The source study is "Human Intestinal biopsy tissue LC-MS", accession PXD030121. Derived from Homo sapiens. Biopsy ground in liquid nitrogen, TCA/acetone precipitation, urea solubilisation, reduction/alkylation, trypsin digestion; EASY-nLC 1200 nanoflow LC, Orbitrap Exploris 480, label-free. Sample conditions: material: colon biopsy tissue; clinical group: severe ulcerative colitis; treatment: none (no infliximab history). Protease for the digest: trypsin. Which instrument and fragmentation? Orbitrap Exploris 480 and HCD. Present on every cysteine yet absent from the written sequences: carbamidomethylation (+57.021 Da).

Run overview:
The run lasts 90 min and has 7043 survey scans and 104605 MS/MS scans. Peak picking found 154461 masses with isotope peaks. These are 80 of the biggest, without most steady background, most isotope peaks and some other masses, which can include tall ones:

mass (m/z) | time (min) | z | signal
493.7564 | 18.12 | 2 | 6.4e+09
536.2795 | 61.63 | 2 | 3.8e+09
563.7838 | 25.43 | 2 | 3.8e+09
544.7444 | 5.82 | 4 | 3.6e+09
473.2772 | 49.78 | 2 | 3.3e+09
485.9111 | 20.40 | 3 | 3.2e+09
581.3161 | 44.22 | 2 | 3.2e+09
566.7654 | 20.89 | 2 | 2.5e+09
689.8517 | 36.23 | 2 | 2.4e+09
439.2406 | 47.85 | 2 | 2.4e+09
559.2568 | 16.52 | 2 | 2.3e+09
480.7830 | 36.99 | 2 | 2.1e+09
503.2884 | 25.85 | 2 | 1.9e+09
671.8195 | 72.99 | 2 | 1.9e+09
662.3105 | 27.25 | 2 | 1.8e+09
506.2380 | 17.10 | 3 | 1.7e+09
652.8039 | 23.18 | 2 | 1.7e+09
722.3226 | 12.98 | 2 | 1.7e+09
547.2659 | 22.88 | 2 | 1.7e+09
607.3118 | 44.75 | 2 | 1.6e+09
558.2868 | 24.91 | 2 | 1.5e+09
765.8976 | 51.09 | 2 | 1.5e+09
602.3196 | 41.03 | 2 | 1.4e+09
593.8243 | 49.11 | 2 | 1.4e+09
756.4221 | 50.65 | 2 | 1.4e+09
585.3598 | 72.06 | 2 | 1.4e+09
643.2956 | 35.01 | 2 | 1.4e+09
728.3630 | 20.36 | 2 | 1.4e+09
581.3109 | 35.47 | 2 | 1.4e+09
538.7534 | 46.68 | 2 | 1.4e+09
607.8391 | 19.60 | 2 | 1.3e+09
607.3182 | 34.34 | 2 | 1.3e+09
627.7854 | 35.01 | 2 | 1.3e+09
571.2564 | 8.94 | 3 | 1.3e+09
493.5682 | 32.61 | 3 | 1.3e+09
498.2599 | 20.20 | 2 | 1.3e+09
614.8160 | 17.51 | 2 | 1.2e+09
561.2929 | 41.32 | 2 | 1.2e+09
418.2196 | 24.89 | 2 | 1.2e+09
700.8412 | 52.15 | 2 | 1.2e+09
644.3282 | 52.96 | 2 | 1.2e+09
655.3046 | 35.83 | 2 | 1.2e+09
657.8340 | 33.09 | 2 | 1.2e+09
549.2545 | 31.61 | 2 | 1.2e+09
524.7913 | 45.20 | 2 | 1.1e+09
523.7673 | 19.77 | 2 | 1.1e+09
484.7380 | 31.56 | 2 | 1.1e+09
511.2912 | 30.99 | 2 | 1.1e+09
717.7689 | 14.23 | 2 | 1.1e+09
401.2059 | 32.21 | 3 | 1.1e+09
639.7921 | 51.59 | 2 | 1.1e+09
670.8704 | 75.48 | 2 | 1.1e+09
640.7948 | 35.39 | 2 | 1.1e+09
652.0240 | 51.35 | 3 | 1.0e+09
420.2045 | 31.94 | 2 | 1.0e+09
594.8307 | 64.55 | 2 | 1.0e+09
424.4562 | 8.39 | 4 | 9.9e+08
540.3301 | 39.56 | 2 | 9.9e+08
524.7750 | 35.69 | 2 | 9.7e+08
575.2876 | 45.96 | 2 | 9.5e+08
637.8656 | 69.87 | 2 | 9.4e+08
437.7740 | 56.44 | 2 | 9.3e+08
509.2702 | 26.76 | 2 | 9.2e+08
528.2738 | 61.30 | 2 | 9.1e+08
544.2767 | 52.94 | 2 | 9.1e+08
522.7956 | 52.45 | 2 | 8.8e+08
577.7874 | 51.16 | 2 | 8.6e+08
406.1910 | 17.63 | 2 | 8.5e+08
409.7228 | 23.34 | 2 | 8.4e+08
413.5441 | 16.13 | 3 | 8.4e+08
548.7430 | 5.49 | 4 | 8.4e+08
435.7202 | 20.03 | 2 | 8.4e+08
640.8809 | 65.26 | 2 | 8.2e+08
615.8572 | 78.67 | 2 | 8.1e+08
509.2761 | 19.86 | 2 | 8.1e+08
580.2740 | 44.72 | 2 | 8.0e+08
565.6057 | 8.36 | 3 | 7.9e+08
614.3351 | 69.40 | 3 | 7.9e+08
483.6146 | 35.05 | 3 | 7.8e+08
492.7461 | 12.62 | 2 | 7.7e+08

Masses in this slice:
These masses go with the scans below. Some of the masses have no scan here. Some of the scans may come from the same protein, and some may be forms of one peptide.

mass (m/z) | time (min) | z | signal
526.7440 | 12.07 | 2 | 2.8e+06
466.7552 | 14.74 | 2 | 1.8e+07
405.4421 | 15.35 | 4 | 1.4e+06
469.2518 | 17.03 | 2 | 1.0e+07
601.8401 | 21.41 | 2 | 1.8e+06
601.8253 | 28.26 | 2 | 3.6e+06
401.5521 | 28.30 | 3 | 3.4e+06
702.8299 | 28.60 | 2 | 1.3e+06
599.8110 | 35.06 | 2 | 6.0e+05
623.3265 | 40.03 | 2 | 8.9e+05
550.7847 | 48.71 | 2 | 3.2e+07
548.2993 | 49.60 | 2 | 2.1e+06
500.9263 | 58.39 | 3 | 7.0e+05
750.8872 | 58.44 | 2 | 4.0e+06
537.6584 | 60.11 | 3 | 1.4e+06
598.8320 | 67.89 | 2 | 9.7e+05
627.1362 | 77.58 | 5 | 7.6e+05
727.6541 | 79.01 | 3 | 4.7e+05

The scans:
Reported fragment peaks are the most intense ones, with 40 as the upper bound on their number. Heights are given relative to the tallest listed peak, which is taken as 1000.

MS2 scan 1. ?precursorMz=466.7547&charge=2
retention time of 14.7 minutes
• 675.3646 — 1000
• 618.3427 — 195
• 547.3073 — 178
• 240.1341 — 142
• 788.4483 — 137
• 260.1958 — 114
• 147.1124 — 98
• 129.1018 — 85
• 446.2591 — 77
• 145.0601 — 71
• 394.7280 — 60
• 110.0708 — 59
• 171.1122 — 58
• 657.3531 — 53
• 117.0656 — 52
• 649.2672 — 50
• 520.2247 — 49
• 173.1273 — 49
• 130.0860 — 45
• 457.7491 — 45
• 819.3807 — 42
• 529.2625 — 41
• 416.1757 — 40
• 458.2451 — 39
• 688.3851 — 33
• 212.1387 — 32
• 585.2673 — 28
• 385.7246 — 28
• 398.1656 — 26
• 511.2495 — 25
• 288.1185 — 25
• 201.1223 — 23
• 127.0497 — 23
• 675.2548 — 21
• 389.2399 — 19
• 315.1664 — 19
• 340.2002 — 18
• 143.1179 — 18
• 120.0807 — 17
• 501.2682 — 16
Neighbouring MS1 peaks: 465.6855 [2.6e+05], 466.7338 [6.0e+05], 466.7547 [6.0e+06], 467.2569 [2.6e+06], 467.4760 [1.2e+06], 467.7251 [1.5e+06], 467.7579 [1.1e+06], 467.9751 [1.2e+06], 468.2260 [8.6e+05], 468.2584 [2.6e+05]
Peptide call: GSLGATGEIK
Certainty: firm
Protein: Neuroblast differentiation-associated protein AHNAK (AHNAK, Q09666)
Peaks accounted for:
y1: 147.1124
y2: 260.1958
y3: 389.2399
y4: 446.2591
y5: 547.3073
y6: 618.3427
y7: 675.3646
y8: 788.4483
y8(2+): 394.7280
b2: 145.0601
b4: 315.1664
y1-H2O: 129.1018
y1-NH3: 130.0860
y7-H2O: 657.3531
y8-H2O(2+): 385.7246
b2-H2O: 127.0497
b3-H2O: 240.1341
a2: 117.0656
p-H2O(2+): 457.7491
p-NH3(2+): 458.2451
int. LG-CO: 143.1179
int. LG: 171.1122
int. SL-CO: 173.1273
int. SL: 201.1223
int. TGE: 288.1185

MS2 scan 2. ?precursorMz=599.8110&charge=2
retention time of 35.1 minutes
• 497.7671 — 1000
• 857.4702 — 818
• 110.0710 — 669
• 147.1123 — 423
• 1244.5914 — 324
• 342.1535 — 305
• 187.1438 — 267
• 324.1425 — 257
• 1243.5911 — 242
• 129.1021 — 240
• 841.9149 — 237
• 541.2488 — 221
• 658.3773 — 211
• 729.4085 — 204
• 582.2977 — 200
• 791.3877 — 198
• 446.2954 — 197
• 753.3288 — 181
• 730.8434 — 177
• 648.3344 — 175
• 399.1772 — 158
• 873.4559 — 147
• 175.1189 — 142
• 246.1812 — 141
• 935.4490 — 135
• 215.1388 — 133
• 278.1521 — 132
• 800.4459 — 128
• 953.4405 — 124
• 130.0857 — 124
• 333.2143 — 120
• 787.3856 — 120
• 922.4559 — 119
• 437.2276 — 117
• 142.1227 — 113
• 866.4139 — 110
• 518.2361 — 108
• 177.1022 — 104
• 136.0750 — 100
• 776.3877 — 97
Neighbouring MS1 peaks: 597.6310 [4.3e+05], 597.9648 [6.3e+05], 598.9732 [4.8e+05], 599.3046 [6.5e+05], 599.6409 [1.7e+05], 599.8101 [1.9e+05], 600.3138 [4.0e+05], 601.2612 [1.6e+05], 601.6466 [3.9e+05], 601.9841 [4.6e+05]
Peptide call: GFHGAAPDISVK
Certainty: firm
Protein: Neuroblast differentiation-associated protein AHNAK (AHNAK, Q09666)
Peaks accounted for:
y1: 147.1123
y2: 246.1812
y3: 333.2143
y4: 446.2954
y6: 658.3773
y7: 729.4085
y8: 800.4459
y9: 857.4702
y10(2+): 497.7671
b3: 342.1535
b4: 399.1772
b6: 541.2488
b8: 753.3288
b9: 866.4139
b10: 953.4405
y1-H2O: 129.1021
y1-NH3: 130.0857
b3-H2O: 324.1425
b10-H2O: 935.4490
a2: 177.1022
imm(H): 110.0710

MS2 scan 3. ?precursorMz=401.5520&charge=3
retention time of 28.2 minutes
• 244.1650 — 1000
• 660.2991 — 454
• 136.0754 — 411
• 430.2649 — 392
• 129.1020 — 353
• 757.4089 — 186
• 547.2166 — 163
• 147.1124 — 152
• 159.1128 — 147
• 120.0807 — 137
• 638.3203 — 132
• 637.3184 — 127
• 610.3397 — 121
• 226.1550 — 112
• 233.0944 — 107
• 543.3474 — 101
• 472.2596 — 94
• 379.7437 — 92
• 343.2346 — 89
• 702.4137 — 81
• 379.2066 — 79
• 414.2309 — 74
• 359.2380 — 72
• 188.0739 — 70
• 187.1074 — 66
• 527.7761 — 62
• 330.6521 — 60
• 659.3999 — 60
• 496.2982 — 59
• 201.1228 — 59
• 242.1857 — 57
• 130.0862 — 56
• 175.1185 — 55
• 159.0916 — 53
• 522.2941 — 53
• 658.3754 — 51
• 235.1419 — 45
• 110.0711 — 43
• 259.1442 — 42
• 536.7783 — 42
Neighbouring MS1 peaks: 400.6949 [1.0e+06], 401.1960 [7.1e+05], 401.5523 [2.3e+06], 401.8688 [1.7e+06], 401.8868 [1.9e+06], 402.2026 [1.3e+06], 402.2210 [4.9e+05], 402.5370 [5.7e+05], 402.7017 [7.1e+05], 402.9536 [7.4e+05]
Peptide call: IKGDMDISVPK
Certainty: firm
Protein: Neuroblast differentiation-associated protein AHNAK (AHNAK, Q09666)
Peaks accounted for:
y1: 147.1124
y2: 244.1650
y3: 343.2346
y4: 430.2649
y5: 543.3474
y6: 658.3754
b2: 242.1857
b4: 414.2309
b6: 660.2991
b6(2+): 330.6521
y1-H2O: 129.1020
y1-NH3: 130.0862
y2-H2O: 226.1550
int. SV-CO: 159.1128
int. SV: 187.1074
int. IS: 201.1228
Probable co-eluting peptide: MESVFNHAIR (3+), giving y1 175.1185, y3 359.2380, y4 496.2982, y5 610.3397, y6 757.4089

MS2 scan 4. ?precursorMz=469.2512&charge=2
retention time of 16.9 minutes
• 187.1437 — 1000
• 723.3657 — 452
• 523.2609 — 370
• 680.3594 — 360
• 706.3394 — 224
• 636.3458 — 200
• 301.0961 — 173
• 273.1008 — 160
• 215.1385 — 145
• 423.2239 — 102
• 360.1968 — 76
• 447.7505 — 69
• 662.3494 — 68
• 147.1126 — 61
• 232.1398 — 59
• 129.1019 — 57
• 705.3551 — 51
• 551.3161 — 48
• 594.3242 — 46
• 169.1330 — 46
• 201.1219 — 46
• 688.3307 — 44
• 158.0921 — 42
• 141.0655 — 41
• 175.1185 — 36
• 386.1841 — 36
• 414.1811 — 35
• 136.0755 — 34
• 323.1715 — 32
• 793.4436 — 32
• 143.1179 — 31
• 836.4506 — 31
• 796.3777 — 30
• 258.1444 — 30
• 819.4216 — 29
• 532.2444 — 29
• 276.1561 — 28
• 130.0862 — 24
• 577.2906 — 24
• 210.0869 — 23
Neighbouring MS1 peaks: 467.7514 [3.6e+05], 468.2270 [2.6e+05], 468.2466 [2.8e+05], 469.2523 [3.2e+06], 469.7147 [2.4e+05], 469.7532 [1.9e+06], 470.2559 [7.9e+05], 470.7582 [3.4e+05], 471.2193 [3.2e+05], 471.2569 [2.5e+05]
Peptide call: TIEK[Carbamyl]FEK
Certainty: good
Protein: Elongation factor 1-alpha 1 (EEF1A1, P68104) (or a close relative)
Peaks accounted for:
y1: 147.1126
y2: 276.1561
y3: 423.2239
y4: 594.3242
y5: 723.3657
y6: 836.4506
b2: 215.1385
b4(2+): 258.1444
b5: 662.3494
y1-H2O: 129.1019
y1-NH3: 130.0862
y5-H2O: 705.3551
y5-NH3: 706.3394
y6-NH3: 819.4216
a2: 187.1437

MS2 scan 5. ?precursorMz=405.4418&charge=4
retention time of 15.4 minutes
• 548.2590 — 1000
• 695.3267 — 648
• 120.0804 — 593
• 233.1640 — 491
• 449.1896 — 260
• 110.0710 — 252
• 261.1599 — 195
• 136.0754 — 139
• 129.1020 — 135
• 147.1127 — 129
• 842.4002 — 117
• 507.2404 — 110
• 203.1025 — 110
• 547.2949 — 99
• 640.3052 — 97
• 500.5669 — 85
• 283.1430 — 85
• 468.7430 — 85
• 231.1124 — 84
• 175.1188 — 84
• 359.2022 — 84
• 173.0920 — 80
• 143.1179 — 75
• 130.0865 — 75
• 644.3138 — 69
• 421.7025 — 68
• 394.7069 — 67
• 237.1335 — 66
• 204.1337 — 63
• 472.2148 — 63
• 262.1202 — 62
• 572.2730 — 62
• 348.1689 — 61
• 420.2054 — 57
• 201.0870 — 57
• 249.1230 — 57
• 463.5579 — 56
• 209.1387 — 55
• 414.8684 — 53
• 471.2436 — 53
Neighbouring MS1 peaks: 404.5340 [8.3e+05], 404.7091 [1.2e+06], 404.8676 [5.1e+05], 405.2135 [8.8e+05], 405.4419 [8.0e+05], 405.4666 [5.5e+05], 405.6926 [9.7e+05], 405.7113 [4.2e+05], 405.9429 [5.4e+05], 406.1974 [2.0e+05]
Peptide call: TEFYHVPTHSDASK
Certainty: good
Protein: PDZ and LIM domain protein 5 (PDLIM5, Q96HC4)
Peaks accounted for:
y1: 147.1127
y4: 420.2054
y5: 507.2404
y7(3+): 249.1230
y8: 842.4002
y8(2+): 421.7025
y12(3+): 463.5579
y1-H2O: 129.1020
y1-NH3: 130.0865
a2: 203.1025
imm(H): 110.0710
imm(F): 120.0804
imm(Y): 136.0754

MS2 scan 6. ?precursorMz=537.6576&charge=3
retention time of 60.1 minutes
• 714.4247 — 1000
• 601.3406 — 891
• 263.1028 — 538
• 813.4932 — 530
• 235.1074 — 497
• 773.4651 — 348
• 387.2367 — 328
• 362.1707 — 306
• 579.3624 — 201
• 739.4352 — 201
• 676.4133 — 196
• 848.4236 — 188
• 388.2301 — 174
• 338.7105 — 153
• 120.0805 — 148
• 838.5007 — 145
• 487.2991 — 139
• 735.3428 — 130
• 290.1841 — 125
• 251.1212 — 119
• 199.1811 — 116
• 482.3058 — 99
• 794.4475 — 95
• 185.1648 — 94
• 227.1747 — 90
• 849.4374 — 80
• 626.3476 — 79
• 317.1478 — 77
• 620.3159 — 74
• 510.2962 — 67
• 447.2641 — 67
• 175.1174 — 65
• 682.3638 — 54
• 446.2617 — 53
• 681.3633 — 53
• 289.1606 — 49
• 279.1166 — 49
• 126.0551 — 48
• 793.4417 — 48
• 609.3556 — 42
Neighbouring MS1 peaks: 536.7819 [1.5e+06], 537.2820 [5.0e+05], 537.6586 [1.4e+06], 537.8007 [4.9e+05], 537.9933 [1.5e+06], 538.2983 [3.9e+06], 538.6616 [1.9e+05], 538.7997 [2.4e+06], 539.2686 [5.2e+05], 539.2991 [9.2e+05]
Peptide call: KTPELGIVPPPPIPR
Certainty: firm
Protein: DENN domain-containing protein 1A (DENND1A, Q8TEH3)
Peaks accounted for:
y1: 175.1174
y4: 482.3058
y5: 579.3624
y5(2+): 290.1841
y6: 676.4133
y6(2+): 338.7105
y7: 773.4651
y7(2+): 387.2367
b6: 626.3476
b7: 739.4352
b8: 838.5007
int. PELGIV: 609.3556

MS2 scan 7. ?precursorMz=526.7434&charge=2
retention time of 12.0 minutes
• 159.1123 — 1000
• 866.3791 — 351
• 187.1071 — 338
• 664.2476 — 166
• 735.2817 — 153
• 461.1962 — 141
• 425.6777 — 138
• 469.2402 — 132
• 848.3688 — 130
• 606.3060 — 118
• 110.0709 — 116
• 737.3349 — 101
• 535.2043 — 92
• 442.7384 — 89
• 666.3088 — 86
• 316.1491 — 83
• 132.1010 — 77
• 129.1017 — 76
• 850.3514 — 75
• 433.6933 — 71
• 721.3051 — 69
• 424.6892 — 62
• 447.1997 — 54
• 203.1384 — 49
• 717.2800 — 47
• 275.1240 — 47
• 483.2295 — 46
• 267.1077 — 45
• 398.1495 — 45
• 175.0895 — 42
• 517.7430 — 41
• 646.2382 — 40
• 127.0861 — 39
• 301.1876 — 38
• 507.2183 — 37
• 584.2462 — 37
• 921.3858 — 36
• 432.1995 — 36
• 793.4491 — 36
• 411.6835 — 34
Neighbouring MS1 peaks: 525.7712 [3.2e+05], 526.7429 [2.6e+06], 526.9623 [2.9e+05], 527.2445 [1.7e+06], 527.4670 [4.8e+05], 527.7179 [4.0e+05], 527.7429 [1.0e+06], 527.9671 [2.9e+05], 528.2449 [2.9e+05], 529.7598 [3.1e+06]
Peptide call: SVEMHHEAL
Certainty: firm
Protein: Elongation factor 1-alpha 1 (EEF1A1, P68104) (or a close relative)
Peaks accounted for:
y1: 132.1010
y2: 203.1384
y4: 469.2402
y6: 737.3349
y7: 866.3791
y7(2+): 433.6933
y8(2+): 483.2295
b2: 187.1071
b3: 316.1491
b5: 584.2462
b6: 721.3051
b7: 850.3514
b7(2+): 425.6777
b8: 921.3858
b8(2+): 461.1962
y7-H2O: 848.3688
y7-H2O(2+): 424.6892
a2: 159.1123
p-H2O(2+): 517.7430
int. HE: 267.1077
int. HH: 275.1240
int. EMH: 398.1495
int. EMHH: 535.2043
imm(H): 110.0709

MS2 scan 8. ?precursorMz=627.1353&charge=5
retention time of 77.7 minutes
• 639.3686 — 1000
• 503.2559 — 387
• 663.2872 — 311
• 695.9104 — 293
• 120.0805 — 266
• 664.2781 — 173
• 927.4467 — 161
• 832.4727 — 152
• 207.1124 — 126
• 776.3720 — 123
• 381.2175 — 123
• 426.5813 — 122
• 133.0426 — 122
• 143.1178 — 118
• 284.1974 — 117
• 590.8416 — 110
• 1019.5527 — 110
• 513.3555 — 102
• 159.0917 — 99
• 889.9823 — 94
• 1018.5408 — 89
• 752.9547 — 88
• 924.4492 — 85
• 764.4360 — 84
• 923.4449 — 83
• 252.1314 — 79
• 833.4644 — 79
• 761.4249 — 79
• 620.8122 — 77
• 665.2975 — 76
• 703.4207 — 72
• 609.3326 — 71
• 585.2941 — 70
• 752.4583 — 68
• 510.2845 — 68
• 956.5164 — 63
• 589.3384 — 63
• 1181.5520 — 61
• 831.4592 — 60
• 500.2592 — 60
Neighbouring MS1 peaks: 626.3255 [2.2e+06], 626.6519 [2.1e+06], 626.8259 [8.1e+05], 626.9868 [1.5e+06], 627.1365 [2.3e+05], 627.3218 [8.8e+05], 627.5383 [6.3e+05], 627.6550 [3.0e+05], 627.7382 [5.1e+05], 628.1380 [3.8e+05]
Peptide call: KDGNASGT[Dehydrated]TLLEALDCILPPTRPTDKPLR
Certainty: speculative
Alternative assignments: KDGNASGTT[Dehydrated]LLEALDCILPPTRPTDKPLR [speculative]; KD[Dehydrated]GNASGTTLLEALDCILPPTRPTDKPLR [speculative]; KDGNAS[Dehydrated]GTTLLEALDCILPPTRPTDKPLR [speculative]
Protein: Elongation factor 1-alpha 1 (EEF1A1, P68104) (or a close relative), if the peptide is right
Peaks accounted for under the best match:
y4: 513.3555
y10(2+): 590.8416
y11(2+): 639.3686
y11(3+): 426.5813
y12(2+): 695.9104
y13(2+): 752.4583
y14(2+): 832.4727
y15(2+): 889.9823
b10: 927.4467
b12(2+): 585.2941
b13(2+): 620.8122
imm(C(cam)): 133.0426
y13(2+) 13C: 752.9547

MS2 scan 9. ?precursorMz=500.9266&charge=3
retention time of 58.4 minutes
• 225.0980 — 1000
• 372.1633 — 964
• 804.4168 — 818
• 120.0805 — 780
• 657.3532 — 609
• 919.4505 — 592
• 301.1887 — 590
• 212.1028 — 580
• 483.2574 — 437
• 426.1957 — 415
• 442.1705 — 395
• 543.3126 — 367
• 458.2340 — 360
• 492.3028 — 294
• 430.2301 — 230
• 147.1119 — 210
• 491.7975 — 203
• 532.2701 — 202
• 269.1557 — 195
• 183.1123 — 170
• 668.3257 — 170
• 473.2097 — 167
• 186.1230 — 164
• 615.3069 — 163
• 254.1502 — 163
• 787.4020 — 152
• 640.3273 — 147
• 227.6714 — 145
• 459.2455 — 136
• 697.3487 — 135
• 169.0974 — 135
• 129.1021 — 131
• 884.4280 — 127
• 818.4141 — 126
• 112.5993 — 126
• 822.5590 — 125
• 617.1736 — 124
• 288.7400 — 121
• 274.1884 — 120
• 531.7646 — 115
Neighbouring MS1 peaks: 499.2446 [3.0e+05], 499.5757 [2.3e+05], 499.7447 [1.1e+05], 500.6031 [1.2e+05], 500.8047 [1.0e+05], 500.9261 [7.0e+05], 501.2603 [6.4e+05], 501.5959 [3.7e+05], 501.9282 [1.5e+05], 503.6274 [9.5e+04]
Peptide call: ISAPNVDFNLEGPK
Certainty: firm
Protein: Neuroblast differentiation-associated protein AHNAK (AHNAK, Q09666)
Peaks accounted for:
y1: 147.1119
y3: 301.1887
y4: 430.2301
y5: 543.3126
y6: 657.3532
y7: 804.4168
y8: 919.4505
y11(2+): 615.3069
b5: 483.2574
b7: 697.3487
y1-H2O: 129.1021
y6-NH3: 640.3273
y7-NH3: 787.4020
b2-H2O: 183.1123
b3-H2O: 254.1502
int. AP: 169.0974
int. PN: 212.1028
int. PNVD: 426.1957
imm(F): 120.0805

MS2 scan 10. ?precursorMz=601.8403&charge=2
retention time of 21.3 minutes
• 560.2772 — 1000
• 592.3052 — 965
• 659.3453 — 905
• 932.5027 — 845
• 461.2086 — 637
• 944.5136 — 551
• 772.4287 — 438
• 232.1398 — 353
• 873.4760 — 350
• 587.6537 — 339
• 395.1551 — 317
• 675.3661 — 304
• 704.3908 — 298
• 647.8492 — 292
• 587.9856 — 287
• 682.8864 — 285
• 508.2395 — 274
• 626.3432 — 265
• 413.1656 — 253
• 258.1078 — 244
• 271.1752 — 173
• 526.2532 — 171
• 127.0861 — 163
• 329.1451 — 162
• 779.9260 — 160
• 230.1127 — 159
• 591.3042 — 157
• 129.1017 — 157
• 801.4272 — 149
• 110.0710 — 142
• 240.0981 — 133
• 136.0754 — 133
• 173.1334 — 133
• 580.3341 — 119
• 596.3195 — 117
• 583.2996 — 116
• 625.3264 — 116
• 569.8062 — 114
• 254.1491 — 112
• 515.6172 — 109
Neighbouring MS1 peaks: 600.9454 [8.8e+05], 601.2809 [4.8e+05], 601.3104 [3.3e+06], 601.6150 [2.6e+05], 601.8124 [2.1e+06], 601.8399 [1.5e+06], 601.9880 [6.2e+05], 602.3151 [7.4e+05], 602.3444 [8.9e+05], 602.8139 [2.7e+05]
Peptide call: VK[Carbamyl]GSLGATGEIK
Certainty: tentative
Protein: Neuroblast differentiation-associated protein AHNAK (AHNAK, Q09666), if the peptide is right
Peaks accounted for:
y7: 675.3661
y10: 932.5027
b2: 271.1752
y1-H2O: 129.1017
b2-NH3: 254.1491

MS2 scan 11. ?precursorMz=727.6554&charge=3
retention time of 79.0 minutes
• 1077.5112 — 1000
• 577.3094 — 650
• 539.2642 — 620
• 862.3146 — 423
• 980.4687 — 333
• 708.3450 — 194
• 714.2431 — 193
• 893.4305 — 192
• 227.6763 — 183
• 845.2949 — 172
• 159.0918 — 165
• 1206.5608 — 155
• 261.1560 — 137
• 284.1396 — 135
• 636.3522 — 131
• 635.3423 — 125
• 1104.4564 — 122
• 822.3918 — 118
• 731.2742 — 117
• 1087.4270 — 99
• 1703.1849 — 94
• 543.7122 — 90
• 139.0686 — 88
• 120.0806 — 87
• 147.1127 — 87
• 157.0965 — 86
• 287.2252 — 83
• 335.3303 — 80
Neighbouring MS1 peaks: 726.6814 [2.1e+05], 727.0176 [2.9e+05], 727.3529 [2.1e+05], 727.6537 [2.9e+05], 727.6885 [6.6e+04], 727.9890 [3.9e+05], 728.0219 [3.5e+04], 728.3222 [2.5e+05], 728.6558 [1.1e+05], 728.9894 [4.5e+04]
Peptide call: SGWNGDNMLEPSANMPWFK
Certainty: firm
Protein: Elongation factor 1-alpha 1 (EEF1A1, P68104) (or a close relative)
Peaks accounted for:
y1: 147.1127
y4: 577.3094
y5: 708.3450
y6: 822.3918
y7: 893.4305
y8: 980.4687
y9: 1077.5112
y9(2+): 539.2642
y10: 1206.5608
b7: 731.2742
b8: 862.3146
b10: 1104.4564
b7-NH3: 714.2431
b8-NH3: 845.2949
b10-NH3: 1087.4270
int. PW: 284.1396
imm(F): 120.0806
imm(W): 159.0918

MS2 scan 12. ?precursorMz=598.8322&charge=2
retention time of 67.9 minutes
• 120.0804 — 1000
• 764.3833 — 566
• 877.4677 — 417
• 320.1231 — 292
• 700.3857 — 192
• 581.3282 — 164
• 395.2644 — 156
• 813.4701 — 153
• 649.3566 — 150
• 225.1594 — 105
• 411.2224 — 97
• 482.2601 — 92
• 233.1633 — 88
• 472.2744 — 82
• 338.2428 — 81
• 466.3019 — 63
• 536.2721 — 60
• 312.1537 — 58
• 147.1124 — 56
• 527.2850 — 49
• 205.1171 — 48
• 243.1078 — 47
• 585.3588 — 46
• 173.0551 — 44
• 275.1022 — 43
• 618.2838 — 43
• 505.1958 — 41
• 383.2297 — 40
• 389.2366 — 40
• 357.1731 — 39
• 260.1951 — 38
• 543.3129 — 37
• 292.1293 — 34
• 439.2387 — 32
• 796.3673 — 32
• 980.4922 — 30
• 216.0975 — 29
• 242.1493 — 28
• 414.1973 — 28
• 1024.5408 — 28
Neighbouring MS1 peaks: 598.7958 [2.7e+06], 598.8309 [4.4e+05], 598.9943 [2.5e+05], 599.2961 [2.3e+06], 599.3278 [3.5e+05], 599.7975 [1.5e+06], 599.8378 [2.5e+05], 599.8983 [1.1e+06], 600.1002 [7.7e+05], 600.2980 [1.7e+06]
Peptide call: GGQIGLQAPGLSV
Certainty: fair
Protein: Neuroblast differentiation-associated protein AHNAK (AHNAK, Q09666), if the peptide is right
Peaks accounted for:
y2: 205.1171
y5: 472.2744
y6: 543.3129
b3: 243.1078

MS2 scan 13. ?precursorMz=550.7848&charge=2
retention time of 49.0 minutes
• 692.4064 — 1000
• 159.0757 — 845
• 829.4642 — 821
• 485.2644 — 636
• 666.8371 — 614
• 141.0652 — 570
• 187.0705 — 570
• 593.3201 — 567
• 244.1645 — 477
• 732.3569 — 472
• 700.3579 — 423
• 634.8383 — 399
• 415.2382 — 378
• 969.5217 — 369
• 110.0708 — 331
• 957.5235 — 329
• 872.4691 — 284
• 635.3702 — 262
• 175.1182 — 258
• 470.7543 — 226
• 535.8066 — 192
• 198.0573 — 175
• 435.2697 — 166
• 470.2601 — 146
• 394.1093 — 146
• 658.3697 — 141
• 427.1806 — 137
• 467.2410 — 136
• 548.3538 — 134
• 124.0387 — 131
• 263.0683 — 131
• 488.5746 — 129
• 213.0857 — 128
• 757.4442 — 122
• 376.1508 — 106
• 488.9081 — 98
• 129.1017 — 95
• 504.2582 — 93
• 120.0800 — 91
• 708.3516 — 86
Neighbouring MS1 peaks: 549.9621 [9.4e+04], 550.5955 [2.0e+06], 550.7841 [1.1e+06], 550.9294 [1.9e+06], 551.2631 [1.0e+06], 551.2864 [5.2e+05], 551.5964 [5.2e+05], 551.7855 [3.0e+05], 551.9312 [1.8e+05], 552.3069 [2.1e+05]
Peptide call: MPDVDISVPK
Certainty: firm
Protein: Neuroblast differentiation-associated protein AHNAK (AHNAK, Q09666)
Peaks accounted for:
y2: 244.1645
y6: 658.3697
y7: 757.4442
y8: 872.4691
y9: 969.5217
y9(2+): 485.2644
y1-H2O: 129.1017
Probable co-eluting peptide: GEMM[Oxidation]DLQHGSLFLR (3+), giving y1 175.1182, b2 187.0705, y3 435.2697, y4 548.3538, y6 692.4064, y7 829.4642, y8 957.5235

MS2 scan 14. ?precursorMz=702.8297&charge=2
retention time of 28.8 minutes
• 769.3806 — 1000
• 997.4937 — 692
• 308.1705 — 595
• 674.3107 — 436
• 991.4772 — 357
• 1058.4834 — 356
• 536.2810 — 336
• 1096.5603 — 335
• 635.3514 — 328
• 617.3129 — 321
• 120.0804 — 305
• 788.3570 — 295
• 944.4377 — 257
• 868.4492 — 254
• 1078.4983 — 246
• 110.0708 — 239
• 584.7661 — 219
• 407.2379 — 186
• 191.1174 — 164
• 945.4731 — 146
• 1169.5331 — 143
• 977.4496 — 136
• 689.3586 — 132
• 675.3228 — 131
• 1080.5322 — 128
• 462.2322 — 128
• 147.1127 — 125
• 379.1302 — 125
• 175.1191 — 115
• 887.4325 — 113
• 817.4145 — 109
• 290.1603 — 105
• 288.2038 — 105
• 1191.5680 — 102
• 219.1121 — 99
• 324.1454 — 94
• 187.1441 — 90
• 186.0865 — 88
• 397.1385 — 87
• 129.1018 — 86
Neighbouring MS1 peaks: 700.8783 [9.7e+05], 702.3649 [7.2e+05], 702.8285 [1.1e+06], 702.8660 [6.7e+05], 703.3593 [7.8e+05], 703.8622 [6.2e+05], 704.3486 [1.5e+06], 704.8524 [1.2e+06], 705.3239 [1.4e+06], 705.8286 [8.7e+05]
Peptide call: FAQNGVNPDWEK
Certainty: firm
Protein: Mini-chromosome maintenance complex-binding protein (MCMBP, Q9BTE3)
Peaks accounted for:
y1: 147.1127
y3: 462.2322
y5: 674.3107
y6: 788.3570
y7: 887.4325
y8: 944.4377
y9: 1058.4834
b2: 219.1121
b6: 617.3129
y1-H2O: 129.1018
y10-NH3: 1169.5331
y10-H2O(2+): 584.7661
a2: 191.1174
imm(F): 120.0804

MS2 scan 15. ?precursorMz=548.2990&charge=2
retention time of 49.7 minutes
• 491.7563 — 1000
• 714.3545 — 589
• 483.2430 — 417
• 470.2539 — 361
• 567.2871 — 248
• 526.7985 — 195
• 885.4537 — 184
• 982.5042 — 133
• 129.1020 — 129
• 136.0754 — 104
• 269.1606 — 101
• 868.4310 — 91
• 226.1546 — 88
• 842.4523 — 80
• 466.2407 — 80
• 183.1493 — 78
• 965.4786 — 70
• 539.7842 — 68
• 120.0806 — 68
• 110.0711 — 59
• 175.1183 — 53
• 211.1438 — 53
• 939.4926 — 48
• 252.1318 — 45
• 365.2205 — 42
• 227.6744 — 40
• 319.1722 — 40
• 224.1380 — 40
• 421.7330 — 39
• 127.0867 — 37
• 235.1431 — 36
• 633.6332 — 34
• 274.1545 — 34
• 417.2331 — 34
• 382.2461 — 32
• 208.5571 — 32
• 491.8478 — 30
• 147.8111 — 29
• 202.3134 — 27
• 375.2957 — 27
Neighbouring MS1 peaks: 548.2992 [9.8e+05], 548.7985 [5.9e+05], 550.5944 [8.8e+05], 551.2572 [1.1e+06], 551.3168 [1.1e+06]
Peptide call: IPK[Carbamyl]FTFSGR
Certainty: good
Protein: Neuroblast differentiation-associated protein AHNAK (AHNAK, Q09666)
Peaks accounted for:
y1: 175.1183
y3: 319.1722
y4: 466.2407
y5: 567.2871
y6: 714.3545
y7: 885.4537
y8: 982.5042
y8(2+): 491.7563
b2: 211.1438
b3: 382.2461
y7-NH3: 868.4310
y8-NH3: 965.4786
y8-NH3(2+): 483.2430
b3-NH3: 365.2205
a2: 183.1493
p-NH3(2+): 539.7842
int. PK[Carbamyl]: 269.1606
imm(F): 120.0806

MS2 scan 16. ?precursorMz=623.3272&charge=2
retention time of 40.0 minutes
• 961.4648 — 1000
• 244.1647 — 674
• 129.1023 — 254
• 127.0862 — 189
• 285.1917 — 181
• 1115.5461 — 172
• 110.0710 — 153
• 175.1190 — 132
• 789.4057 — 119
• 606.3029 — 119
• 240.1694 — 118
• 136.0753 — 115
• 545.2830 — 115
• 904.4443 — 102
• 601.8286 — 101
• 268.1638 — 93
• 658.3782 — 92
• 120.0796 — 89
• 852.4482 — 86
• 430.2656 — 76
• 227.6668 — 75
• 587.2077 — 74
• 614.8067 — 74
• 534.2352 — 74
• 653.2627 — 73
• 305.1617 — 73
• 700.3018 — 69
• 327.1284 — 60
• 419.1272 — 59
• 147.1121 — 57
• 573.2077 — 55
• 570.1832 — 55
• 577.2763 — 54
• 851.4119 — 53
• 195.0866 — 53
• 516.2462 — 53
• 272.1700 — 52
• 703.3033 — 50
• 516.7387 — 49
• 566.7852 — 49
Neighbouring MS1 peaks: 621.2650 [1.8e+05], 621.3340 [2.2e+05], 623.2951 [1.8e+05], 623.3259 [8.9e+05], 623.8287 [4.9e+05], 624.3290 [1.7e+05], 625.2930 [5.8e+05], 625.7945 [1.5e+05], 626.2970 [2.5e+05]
Relative to scan 3, this peptide measures about 43.01 Da heavier. The peaks in common include scan 3's y1, y2, y4 and y6. Shifted by that mass: scan 3's b2 to 285.1917, b6 to 703.3033.
Peptide call: IK[Carbamyl]GDMDISVPK
Certainty: good
Protein: Neuroblast differentiation-associated protein AHNAK (AHNAK, Q09666)
Peaks accounted for:
y1: 147.1121
y2: 244.1647
y4: 430.2656
y6: 658.3782
y8: 904.4443
y9: 961.4648
y10(2+): 566.7852
b2: 285.1917
b6: 703.3033
y1-H2O: 129.1023
y10-NH3: 1115.5461
b2-NH3: 268.1638
p-NH3(2+): 614.8067

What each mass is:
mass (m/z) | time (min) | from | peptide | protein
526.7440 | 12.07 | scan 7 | SVEMHHEAL | EEF1A1 (or a close relative)
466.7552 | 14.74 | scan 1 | GSLGATGEIK | AHNAK
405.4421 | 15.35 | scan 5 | TEFYHVPTHSDASK | PDLIM5
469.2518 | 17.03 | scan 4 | TIEK[Carbamyl]FEK | EEF1A1 (or a close relative)
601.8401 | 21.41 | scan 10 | VK[Carbamyl]GSLGATGEIK (only a guess) | AHNAK, if the peptide is right
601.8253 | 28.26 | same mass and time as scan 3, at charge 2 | IKGDMDISVPK | AHNAK
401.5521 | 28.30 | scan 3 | IKGDMDISVPK | AHNAK
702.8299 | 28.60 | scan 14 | FAQNGVNPDWEK | MCMBP
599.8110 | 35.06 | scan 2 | GFHGAAPDISVK | AHNAK
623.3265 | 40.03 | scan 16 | IK[Carbamyl]GDMDISVPK | AHNAK
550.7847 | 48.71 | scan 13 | MPDVDISVPK | AHNAK
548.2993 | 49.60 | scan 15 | IPK[Carbamyl]FTFSGR | AHNAK
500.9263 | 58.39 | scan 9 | ISAPNVDFNLEGPK | AHNAK
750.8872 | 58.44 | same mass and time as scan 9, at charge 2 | ISAPNVDFNLEGPK | AHNAK
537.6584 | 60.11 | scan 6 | KTPELGIVPPPPIPR | DENND1A
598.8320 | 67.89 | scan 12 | GGQIGLQAPGLSV (uncertain) | AHNAK, if the peptide is right
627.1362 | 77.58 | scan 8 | KDGNASGT[Dehydrated]TLLEALDCILPPTRPTDKPLR (only a guess) | EEF1A1 (or a close relative), if the peptide is right
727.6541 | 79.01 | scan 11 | SGWNGDNMLEPSANMPWFK | EEF1A1 (or a close relative)

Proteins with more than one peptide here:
- Scans 1, 2, 3, 9, 13, 15 and 16: 6 peptides of Neuroblast differentiation-associated protein AHNAK (AHNAK, Q09666). These scans cover residues 4533-4543, 5145-5154, 5447-5460, 5463-5472, 5533-5544 and 5663-5671 of its 5890 residues. Scans 10 and 12 may belong here too.
- Scans 4, 7 and 11: 3 peptides of Elongation factor 1-alpha 1 (EEF1A1, P68104). These scans cover residues 38-44, 194-212 and 291-299 of its 462 residues. Each could also come from a close relative. Scan 8 may belong here too.